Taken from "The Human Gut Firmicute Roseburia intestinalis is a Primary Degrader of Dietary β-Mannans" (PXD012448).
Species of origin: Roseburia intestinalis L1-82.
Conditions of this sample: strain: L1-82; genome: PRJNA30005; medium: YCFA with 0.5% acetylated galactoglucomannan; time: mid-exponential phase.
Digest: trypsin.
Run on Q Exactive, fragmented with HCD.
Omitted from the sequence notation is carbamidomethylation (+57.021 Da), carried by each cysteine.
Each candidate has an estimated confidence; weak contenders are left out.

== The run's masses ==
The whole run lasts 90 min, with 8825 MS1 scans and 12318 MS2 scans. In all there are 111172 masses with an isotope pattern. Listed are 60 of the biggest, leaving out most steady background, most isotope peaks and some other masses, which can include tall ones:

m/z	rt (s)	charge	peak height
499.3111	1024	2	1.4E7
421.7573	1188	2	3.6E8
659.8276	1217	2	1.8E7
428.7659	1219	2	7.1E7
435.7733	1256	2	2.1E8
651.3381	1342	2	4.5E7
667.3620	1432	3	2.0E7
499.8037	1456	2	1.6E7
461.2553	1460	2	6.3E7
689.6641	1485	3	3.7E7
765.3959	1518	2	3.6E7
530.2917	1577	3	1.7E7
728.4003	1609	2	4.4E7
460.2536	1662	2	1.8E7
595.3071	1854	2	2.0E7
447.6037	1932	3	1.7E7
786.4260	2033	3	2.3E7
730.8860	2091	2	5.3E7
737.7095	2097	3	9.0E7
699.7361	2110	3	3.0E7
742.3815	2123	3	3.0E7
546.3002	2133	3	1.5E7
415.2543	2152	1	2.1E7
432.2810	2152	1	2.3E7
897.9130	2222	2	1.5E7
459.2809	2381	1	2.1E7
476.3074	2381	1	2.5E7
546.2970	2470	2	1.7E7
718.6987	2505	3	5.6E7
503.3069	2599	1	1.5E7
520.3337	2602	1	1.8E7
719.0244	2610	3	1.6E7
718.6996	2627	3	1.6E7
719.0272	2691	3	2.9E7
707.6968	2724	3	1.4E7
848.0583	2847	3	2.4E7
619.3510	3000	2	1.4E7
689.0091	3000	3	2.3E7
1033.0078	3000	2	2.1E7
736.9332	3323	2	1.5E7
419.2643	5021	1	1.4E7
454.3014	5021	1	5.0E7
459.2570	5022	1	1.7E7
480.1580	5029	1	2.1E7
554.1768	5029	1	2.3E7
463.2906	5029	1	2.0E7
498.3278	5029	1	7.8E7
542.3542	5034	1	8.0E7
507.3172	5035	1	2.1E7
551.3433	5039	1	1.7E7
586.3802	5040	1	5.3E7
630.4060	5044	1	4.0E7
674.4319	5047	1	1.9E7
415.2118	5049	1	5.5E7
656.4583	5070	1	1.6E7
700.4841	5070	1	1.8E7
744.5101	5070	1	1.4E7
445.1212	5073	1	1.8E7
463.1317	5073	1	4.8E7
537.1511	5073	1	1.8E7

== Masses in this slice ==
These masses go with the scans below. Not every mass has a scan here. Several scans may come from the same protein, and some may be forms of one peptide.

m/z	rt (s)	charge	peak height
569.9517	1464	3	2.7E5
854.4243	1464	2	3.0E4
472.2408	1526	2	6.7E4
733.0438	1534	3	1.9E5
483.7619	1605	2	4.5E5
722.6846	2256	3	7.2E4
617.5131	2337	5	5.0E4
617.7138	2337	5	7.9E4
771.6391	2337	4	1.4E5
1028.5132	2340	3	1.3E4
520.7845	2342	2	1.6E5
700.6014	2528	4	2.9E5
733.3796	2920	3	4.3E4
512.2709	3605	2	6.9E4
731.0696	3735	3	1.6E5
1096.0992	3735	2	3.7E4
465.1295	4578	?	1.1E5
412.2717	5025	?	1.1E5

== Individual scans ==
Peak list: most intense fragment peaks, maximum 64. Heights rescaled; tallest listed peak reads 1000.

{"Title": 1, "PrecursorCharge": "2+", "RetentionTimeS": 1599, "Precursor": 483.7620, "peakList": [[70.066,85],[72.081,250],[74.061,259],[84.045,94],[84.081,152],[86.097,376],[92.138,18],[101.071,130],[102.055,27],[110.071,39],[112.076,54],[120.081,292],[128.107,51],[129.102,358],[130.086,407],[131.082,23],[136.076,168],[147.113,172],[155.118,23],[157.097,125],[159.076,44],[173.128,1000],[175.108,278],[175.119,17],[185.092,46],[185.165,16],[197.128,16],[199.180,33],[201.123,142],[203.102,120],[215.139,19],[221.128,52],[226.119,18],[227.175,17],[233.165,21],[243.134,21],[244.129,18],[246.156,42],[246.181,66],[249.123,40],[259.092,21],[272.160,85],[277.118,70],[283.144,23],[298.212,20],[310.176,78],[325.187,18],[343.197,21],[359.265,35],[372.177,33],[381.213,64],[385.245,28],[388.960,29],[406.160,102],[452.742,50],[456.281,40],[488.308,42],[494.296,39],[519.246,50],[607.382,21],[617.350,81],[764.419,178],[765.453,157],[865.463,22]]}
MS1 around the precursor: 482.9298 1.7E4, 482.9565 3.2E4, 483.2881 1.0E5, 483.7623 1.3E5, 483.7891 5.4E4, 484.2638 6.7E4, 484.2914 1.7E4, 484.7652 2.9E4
Proposed peptide: TTFEELVK
Estimated probability: 0.99
Source protein: GDP-mannose 4,6-dehydratase (gmd, C7G787)
Annotation: 130.086 y1-NH3; 86.097 Imm-L/I; 129.102 y1-H2O; 120.081 Imm-F; 175.108 a2; 74.061 a1; 72.081 Imm-V; 764.419 y6; 147.113 y1; 84.081 Imm-K-NH3; 203.102 b2; 406.160 int FEE; 84.045 Imm-E-H2O; 617.350 y5; 277.118 int FE; 246.181 y2; 221.128 int TF-CO; 519.246 int FEEL; 185.092 b2-H2O; 488.308 y4; 249.123 int TF; 359.265 y3; 372.177 int EEL; 102.055 Imm-E; 865.463 y7; 259.092 int EE; 243.134 int EL; 215.139 int EL-CO
Further peaks fit a co-eluting peptide: TVSALLAYK (2+), giving 201.123 b2; 310.176 y2; 381.213 y3; 494.296 y4; 607.382 y5; 765.453 y7

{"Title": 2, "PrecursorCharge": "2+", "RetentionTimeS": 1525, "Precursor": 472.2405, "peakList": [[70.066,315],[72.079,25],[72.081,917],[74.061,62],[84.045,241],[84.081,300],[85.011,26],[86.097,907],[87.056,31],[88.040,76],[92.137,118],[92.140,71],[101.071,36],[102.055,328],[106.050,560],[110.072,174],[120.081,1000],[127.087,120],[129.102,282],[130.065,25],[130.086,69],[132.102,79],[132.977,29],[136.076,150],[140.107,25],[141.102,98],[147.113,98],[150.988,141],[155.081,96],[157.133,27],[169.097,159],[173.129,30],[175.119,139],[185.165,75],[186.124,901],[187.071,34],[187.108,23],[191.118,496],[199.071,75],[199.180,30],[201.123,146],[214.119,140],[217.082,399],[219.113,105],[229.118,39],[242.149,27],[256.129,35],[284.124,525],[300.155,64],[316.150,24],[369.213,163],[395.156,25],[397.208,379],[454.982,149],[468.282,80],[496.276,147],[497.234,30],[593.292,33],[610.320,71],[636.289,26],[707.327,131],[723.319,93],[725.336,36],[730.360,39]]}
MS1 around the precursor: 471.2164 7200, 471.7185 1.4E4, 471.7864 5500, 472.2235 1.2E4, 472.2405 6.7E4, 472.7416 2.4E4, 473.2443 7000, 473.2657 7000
Proposed peptide: no peptide assigned

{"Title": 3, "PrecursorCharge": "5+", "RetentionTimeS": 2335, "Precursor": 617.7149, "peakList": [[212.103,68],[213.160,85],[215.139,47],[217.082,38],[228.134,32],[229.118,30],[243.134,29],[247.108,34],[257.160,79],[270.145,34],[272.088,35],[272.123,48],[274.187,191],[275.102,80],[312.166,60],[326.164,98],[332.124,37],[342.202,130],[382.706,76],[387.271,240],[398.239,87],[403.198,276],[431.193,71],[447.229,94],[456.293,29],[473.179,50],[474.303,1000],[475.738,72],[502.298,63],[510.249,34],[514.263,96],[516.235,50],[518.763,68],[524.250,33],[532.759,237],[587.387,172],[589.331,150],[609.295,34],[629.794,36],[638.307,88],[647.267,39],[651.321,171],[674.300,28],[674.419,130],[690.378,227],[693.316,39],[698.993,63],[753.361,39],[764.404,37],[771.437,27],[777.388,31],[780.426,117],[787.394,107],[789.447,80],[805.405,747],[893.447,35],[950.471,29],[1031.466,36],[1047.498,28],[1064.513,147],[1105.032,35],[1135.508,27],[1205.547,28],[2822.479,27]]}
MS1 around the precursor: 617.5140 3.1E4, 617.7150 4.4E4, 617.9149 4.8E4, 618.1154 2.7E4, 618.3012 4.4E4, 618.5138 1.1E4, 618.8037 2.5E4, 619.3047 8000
Proposed peptide: ERIDHLEGNPNFTVHYGDLSDSLSLVR as its M+1 isotope
Estimated probability: 0.98
Source protein: GDP-mannose 4,6-dehydratase (gmd, C7G787)
Annotation: 474.303 y4; 387.271 y3; 532.759 b9^2; 274.187 y2; 587.387 y5; 651.321 b5; 1064.513 b9; 674.419 y6; 326.164 b5^2; 514.263 b4; 447.229 b7^2; 638.307 b11^2; 213.160 int LV; 789.447 y7; 257.160 y2-NH3; 382.706 b6^2; 475.738 b8^2; 212.103 int NP; 698.993 b18^3; 473.179 int HYGD; 215.139 int LE-CO; 753.361 b13-H2O^2; 764.404 b6; 629.794 b11-NH3^2; 893.447 b7; 524.250 b9-NH3^2; 229.118 int ID; 950.471 b8; 456.293 y4-H2O; 243.134 int LE; 1205.547 b21^2; 771.437 y7-H2O

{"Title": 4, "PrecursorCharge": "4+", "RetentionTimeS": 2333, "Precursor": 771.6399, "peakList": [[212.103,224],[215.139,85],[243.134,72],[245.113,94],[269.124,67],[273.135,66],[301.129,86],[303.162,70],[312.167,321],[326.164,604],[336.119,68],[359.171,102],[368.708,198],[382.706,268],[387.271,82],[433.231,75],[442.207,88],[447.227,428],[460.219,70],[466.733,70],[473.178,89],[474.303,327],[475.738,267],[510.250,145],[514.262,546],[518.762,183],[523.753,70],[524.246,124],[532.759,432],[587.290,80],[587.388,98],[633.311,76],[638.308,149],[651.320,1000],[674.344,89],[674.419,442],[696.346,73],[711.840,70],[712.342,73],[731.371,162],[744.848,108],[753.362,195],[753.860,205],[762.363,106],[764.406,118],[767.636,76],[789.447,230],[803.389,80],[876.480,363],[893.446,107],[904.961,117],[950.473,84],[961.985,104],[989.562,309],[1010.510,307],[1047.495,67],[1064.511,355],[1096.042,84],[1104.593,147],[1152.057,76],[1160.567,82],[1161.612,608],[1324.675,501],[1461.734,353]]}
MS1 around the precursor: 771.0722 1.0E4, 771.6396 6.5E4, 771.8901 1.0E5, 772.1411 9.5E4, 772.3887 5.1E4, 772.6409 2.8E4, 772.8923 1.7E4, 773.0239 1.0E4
Proposed peptide: ERIDHLEGNPNFTVHYGDLSDSLSLVR
Estimated probability: 0.99
Source protein: GDP-mannose 4,6-dehydratase (gmd, C7G787)
Annotation: 651.320 b5; 1161.612 y11; 326.164 b5^2; 514.262 b4; 1324.675 y12; 674.419 y6; 532.759 b9^2; 447.227 b7^2; 876.480 y8; 1064.511 b9; 1461.734 y13; 474.303 y4; 989.562 y9; 1010.510 y18^2; 382.706 b6^2; 475.738 b8^2; 789.447 y7; 212.103 int NP; 753.860 b13-H2O^2 13C; 753.362 b13-H2O^2; 731.371 y13^2; 638.308 b11^2; 1104.593 y10; 524.246 b9-NH3^2; 764.406 b6; 904.961 y16^2; 893.446 b7; 762.363 b13^2; 961.985 y17^2; 359.171 int PNF; 587.388 y5; 473.178 int HYGD; 301.129 int HY; 215.139 int LE-CO; 1096.042 y20^2; 950.473 b8; 387.271 y3; 1160.567 y21^2; 803.389 b14-NH3^2; 587.290 b15^3; 633.311 b5-H2O; 1152.057 y21-NH3^2; 696.346 int PNFTVH; 712.342 b12^2 13C; 243.134 int LE; 523.753 b9-H2O^2; 466.733 b8-H2O^2; 460.219 int PNFT; 711.840 b12^2; 336.119 int YGD; 269.124 b2-NH3; 1047.495 b9-NH3; 273.135 int HY-CO

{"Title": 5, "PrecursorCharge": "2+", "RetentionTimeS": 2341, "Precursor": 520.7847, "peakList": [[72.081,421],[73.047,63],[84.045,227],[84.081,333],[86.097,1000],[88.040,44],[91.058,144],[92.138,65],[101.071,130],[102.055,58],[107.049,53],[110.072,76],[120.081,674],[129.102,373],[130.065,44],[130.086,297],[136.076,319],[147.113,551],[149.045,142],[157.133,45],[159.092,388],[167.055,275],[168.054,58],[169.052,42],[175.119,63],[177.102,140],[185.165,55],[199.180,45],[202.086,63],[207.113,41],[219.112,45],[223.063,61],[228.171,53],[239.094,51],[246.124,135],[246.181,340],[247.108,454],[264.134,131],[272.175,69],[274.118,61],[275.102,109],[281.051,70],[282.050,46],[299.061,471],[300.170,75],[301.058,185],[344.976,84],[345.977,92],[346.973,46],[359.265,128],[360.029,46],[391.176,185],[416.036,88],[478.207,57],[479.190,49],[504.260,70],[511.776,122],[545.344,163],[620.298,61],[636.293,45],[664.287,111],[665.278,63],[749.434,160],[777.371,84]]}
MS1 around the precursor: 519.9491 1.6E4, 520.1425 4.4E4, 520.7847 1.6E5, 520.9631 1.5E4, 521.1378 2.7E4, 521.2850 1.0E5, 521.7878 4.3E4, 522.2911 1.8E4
Proposed peptide: QYGFWIVK
Estimated probability: 0.99
Source protein: GDP-mannose 4,6-dehydratase (gmd, C7G787)
Annotation: 86.097 Imm-L/I; 120.081 Imm-F; 147.113 y1; 72.081 Imm-V; 159.092 Imm-W; 129.102 y1-H2O; 246.181 y2; 84.081 Imm-K-NH3; 136.076 Imm-Y; 130.086 y1-NH3; 84.045 Imm-Q-NH3; 391.176 int GFW; 545.344 y4; 749.434 y6; 264.134 a2; 101.071 a1; 359.265 y3; 511.776 precursor-H2O^2; 664.287 b5-H2O; 275.102 b2-NH3; 777.371 b6-H2O; 300.170 int WI; 504.260 int GFWI; 272.175 int WI-CO; 665.278 b5-NH3; 274.118 b2-H2O; 478.207 b4-H2O; 228.171 y2-H2O; 479.190 b4-NH3

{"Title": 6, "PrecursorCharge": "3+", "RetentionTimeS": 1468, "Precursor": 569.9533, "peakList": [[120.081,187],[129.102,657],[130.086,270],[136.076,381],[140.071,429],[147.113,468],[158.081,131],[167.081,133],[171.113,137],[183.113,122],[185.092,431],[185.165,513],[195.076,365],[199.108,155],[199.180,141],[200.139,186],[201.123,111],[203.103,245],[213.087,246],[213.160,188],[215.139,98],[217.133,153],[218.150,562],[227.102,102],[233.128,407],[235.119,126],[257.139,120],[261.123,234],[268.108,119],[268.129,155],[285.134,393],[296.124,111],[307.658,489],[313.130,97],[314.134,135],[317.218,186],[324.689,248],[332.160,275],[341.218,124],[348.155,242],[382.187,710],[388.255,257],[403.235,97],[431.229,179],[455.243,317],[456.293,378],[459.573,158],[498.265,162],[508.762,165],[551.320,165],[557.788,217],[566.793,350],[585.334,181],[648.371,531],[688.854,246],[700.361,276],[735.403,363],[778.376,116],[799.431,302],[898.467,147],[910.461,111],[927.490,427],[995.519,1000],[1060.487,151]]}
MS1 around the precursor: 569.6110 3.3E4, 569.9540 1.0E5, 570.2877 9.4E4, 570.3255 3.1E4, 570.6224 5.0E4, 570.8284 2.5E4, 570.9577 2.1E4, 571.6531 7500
Proposed peptide: ETTPFHPYSPYAVAK
Estimated probability: 0.99
Source protein: GDP-mannose 4,6-dehydratase (gmd, C7G787)
Annotation: 995.519 y9; 382.187 int PFH; 129.102 y1-H2O; 218.150 y2; 648.371 y6; 147.113 y1; 185.092 int SP; 233.128 int PY-CO; 285.134 int FH; 136.076 Imm-Y; 735.403 y7; 566.793 y10^2; 332.160 int PYA; 130.086 y1-NH3; 388.255 y4; 324.689 y6^2; 688.854 y12^2; 213.087 b2-H2O; 203.103 a2; 348.155 int PYS; 261.123 int PY; 557.788 y10-H2O^2; 120.081 Imm-F; 317.218 y3; 200.139 y2-H2O; 431.229 int PYAV; 551.320 y5; 498.265 y9^2; 459.573 y12^3; 199.108 int TP; 898.467 y8; 171.113 int AV; 314.134 b3-H2O; 167.081 int SP-H2O; 235.119 int HP; 257.139 int FH-CO; 201.123 y2-NH3

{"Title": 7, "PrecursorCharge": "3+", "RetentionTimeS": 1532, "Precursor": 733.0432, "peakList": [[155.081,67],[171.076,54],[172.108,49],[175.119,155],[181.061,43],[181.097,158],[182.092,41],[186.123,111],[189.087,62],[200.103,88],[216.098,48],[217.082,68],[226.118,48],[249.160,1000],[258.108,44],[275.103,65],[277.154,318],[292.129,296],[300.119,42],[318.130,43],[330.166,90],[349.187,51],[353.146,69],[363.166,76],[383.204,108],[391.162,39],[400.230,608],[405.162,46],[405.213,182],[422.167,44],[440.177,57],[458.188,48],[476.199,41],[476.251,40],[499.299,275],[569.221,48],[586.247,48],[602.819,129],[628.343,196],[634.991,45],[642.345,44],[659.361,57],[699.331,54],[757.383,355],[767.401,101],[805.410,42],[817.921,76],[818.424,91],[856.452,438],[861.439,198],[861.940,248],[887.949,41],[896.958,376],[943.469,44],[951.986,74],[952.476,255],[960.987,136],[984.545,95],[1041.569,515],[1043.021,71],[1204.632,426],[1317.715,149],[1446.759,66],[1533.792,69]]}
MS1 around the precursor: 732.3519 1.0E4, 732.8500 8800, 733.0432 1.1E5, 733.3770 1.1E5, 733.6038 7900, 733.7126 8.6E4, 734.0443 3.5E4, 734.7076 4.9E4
Proposed peptide: IYQASTSELYGKVEEVPQR
Estimated probability: 0.99
Source protein: GDP-mannose 4,6-dehydratase (gmd, C7G787)
Annotation: 249.160 a2; 400.230 y3; 1041.569 y9; 856.452 y7; 1204.632 y10; 896.958 y16^2; 757.383 y6; 277.154 b2; 292.129 int YQ; 499.299 y4; 952.476 y17-NH3^2; 861.940 y15^2 13C; 861.439 y15^2; 628.343 y5; 405.213 b3; 175.119 y1; 1317.715 y11; 960.987 y17^2; 602.819 y10^2; 186.123 int GK; 383.204 y3-NH3; 767.401 y13^2; 984.545 y8; 818.424 y14^2 13C; 330.166 int SEL; 200.103 int QA; 363.166 int YQA; 817.921 y14^2; 951.986 y17-H2O^2; 1533.792 y13; 217.082 int SE; 1446.759 y12; 189.087 int ST; 659.361 y11^2; 171.076 int ST-H2O; 349.187 int YGK; 172.108 int QA-CO; 226.118 int PQ; 405.162 int STSE; 318.130 int TSE; 300.119 int TSE-H2O; 887.949 y16-H2O^2; 476.251 b4

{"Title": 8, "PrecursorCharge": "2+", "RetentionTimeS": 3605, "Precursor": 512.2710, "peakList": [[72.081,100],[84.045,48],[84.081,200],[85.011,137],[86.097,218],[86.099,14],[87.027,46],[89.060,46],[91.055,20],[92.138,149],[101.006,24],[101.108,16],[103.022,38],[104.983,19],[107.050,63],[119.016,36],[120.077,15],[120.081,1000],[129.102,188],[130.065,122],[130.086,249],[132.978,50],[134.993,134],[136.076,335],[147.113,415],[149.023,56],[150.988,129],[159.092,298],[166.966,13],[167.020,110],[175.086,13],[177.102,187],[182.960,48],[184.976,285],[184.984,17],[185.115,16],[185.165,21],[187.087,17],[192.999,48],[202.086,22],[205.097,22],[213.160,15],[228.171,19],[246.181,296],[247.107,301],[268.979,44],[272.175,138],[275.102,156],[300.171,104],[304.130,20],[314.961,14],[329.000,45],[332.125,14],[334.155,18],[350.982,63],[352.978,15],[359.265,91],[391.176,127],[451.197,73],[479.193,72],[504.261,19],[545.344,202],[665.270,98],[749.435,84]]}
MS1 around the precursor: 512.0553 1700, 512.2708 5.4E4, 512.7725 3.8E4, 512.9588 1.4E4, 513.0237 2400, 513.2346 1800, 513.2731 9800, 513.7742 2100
Compared with scan 5, the neutral mass is about 17.03 Da lighter. Recurring here: that scan's y1, y2, y3, y4 and y6.
Proposed peptide: [-17.0265]-QYGFWIVK
Estimated probability: 0.99
Source protein: GDP-mannose 4,6-dehydratase (gmd, C7G787)
Annotation: 120.081 Imm-F; 147.113 y1; 136.076 Imm-Y; 247.107 a2; 159.092 Imm-W; 246.181 y2; 130.086 y1-NH3; 86.097 Imm-L/I; 545.344 y4; 84.081 Imm-K-NH3; 129.102 y1-H2O; 177.102 int GF-CO; 275.102 b2; 272.175 int WI-CO; 391.176 int GFW; 300.171 int WI; 72.081 Imm-V; 665.270 b5; 359.265 y3; 749.435 y6; 451.197 a4; 479.193 b4; 84.045 a1; 205.097 int GF; 185.165 int IV-CO; 304.130 a3; 228.171 y2-H2O; 504.261 int GFWI; 334.155 int FW; 101.108 Imm-K; 213.160 int IV; 332.125 b3

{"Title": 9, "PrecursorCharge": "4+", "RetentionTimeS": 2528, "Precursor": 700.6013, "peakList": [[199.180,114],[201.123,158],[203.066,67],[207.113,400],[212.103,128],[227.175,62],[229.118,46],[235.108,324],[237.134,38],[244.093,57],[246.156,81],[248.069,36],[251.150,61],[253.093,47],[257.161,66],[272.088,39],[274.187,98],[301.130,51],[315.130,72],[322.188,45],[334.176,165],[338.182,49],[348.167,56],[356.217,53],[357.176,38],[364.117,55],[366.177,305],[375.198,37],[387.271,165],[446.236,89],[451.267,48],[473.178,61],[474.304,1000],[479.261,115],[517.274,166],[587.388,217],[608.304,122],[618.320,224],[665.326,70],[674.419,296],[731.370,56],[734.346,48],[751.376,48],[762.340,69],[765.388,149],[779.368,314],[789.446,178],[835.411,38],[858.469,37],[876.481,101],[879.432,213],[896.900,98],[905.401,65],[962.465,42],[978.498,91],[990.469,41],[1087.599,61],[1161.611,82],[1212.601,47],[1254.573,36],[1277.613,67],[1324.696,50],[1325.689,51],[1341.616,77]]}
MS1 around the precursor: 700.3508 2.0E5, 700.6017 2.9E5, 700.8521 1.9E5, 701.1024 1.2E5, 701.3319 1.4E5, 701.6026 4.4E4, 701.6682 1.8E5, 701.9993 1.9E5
Proposed peptide: IDHLEGNPNFTVHYGDLSDSLSLVR as its M+1 isotope
Estimated probability: 0.98
Source protein: GDP-mannose 4,6-dehydratase (gmd, C7G787)
Annotation: 474.304 y4; 779.368 b7; 366.177 b3; 674.419 y6; 587.388 y5; 789.446 y7; 387.271 y3; 201.123 a2; 212.103 int NP; 608.304 b5; 479.261 b4; 876.481 y8; 274.187 y2; 896.900 b16-NH3^2; 1161.611 y11; 665.326 b6; 762.340 b7-NH3; 203.066 int SD; 257.161 y2-NH3; 473.178 int HYGD; 251.150 int HL; 731.370 y13^2; 348.167 b3-H2O; 301.130 int HY; 338.182 a3; 751.376 a7; 451.267 a4; 253.093 int DH; 229.118 b2; 962.465 a9; 990.469 b9; 237.134 int VH; 858.469 y8-H2O

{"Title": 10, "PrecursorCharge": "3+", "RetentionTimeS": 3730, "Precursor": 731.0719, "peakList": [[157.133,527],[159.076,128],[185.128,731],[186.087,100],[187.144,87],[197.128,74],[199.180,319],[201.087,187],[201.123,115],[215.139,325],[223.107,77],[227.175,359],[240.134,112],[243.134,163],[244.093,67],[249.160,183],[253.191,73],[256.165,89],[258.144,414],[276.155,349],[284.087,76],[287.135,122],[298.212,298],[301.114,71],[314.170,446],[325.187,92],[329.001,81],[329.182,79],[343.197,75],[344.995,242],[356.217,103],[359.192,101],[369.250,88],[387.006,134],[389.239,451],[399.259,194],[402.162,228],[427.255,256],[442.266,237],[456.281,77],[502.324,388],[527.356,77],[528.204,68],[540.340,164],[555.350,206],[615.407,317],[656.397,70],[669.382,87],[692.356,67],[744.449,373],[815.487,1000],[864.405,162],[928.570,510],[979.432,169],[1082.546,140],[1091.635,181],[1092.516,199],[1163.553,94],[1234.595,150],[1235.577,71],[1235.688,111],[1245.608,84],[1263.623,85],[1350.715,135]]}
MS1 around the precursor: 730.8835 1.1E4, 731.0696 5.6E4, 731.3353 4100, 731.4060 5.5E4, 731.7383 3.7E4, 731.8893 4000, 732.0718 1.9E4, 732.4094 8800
Proposed peptide: ALITGVTGQDGSYLAELLLEK
Estimated probability: 0.99
Source protein: GDP-mannose 4,6-dehydratase (gmd, C7G787)
Annotation: 815.487 y7; 185.128 b2; 157.133 a2; 928.570 y8; 389.239 y3; 314.170 int LAE; 258.144 y2-H2O; 502.324 y4; 744.449 y6; 227.175 int LI; 276.155 y2; 215.139 int IT; 199.180 int LI-CO; 615.407 y5; 298.212 b3; 427.255 int LAEL; 402.162 int TGQD; 555.350 b6; 399.259 b4; 201.087 int AE; 1091.635 y9; 243.134 int EL; 1082.546 b12-H2O; 1350.715 y12; 159.076 int TG; 287.135 int TGQ; 201.123 int VT; 1235.688 y11; 356.217 int ELL; 359.192 int TGVT; 186.087 int GQ; 187.144 int IT-CO; 1263.623 b13; 1245.608 b13-H2O; 456.281 b5; 527.356 a6; 197.128 int IT-H2O; 301.114 int GQD; 656.397 b7; 244.093 int QD

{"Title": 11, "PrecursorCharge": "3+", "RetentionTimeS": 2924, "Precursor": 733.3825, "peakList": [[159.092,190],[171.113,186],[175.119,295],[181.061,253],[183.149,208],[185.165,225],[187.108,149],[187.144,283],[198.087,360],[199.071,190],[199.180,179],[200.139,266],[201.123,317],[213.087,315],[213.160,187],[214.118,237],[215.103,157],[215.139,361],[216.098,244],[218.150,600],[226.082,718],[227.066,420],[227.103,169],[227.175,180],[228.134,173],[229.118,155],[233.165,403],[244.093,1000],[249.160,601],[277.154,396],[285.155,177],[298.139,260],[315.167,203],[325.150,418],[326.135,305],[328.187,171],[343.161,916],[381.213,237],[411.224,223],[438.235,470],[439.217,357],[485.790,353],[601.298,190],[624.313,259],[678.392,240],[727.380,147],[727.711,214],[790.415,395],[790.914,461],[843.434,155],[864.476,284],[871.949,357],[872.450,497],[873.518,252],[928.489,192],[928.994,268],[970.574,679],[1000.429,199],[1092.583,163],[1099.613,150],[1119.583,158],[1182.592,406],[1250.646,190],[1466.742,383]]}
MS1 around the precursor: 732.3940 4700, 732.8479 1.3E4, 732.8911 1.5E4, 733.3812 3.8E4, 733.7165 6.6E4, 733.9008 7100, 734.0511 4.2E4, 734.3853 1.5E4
Proposed peptide: QDVLYLGNLSSLRDWGYAK
Estimated probability: 0.99
Source protein: GDP-mannose 4,6-dehydratase (gmd, C7G787)
Annotation: 244.093 b2; 343.161 b3; 226.082 b2-H2O; 249.160 int LY-CO; 218.150 y2; 872.450 y15^2 13C; 438.235 y4; 790.914 y14^2 13C; 227.066 b2-NH3; 325.150 b3-H2O; 1182.592 y10; 277.154 int LY; 790.415 y14^2; 1466.742 y13; 439.217 b4-NH3; 871.949 y15^2; 201.123 y2-NH3; 326.135 b3-NH3; 928.994 y16^2 13C; 200.139 y2-H2O; 624.313 y5; 216.098 a2; 381.213 y3; 185.165 int VL-CO; 727.711 precursor-NH3^3; 315.167 a3; 928.489 y16^2; 159.092 Imm-W; 601.298 b5-H2O; 213.160 int VL; 171.113 int LG; 285.155 int LGN; 228.134 int NL; 328.187 int DVL; 215.103 int DV; 187.108 int DV-CO; 727.380 precursor-H2O^3
Further peaks fit a co-eluting peptide: LTGTDLWIINYR (2+), giving 175.119 y1; 215.139 b2; 678.392 y5; 864.476 y6; 1092.583 y8; 1250.646 y10

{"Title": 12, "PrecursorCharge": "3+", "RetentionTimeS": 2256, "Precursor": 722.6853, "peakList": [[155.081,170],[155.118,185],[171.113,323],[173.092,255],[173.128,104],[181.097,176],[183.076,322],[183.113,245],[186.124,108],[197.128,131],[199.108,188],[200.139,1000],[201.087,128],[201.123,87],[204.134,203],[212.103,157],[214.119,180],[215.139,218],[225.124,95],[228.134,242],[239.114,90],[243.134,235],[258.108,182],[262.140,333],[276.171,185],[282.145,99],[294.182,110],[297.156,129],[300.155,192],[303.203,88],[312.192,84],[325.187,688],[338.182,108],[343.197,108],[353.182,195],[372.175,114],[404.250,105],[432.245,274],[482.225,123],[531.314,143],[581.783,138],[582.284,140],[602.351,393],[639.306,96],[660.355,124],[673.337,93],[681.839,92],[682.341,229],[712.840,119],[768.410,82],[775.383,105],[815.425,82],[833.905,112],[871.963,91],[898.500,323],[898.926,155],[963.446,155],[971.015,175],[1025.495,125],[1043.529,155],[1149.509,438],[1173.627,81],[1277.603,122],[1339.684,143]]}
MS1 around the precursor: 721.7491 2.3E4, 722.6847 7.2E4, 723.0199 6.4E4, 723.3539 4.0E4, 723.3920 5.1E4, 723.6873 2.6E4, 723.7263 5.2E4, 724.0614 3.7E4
Proposed peptide: EAGIELEFKGEGMDEVGIDK
Estimated probability: 0.99
Source protein: GDP-mannose 4,6-dehydratase (gmd, C7G787)
Annotation: 1149.509 y11; 262.140 y2; 183.076 b2-H2O; 432.245 y4; 173.092 a2; 353.182 b4-H2O; 300.155 int GIE; 258.108 b3; 963.446 y9; 531.314 y5; 201.087 b2; 660.355 y6; 482.225 y9^2; 1277.603 y12; 712.840 y13^2; 372.175 int ELE; 833.905 y15^2; 775.383 y7; 282.145 int GIE-H2O; 639.306 y12^2
Further peaks fit a co-eluting peptide: NLPTLAFTHFQPAQPTTVGK (3+), giving 204.134 y2; 228.134 b2; 303.203 y3; 325.187 b3; 404.250 y4; 602.351 y6; 898.500 y9; 1173.627 y11

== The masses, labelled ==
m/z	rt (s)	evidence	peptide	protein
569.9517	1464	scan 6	ETTPFHPYSPYAVAK	gmd
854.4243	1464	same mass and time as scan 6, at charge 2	ETTPFHPYSPYAVAK	gmd
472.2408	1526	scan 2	unknown	-
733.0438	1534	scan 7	IYQASTSELYGKVEEVPQR	gmd
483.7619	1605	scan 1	TTFEELVK	gmd
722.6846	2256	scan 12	EAGIELEFKGEGMDEVGIDK	gmd
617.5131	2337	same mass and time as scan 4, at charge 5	ERIDHLEGNPNFTVHYGDLSDSLSLVR	gmd
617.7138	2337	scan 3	ERIDHLEGNPNFTVHYGDLSDSLSLVR as its M+1 isotope	gmd
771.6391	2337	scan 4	ERIDHLEGNPNFTVHYGDLSDSLSLVR	gmd
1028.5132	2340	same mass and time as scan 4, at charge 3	ERIDHLEGNPNFTVHYGDLSDSLSLVR	gmd
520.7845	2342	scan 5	QYGFWIVK	gmd
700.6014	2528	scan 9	IDHLEGNPNFTVHYGDLSDSLSLVR as its M+1 isotope	gmd
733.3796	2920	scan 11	QDVLYLGNLSSLRDWGYAK	gmd
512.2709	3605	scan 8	[-17.0265]-QYGFWIVK	gmd
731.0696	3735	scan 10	ALITGVTGQDGSYLAELLLEK	gmd
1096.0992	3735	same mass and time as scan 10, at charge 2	ALITGVTGQDGSYLAELLLEK	gmd
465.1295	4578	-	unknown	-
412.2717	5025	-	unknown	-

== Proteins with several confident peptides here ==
- Scans 1, 3, 4, 5, 6, 7, 8, 9, 10, 11 and 12: 9 peptides of GDP-mannose 4,6-dehydratase (gmd, C7G787). These scans cover residues 5-25, 42-68, 123-164, 208-226, 264-283 and 323-330 of its 344 residues.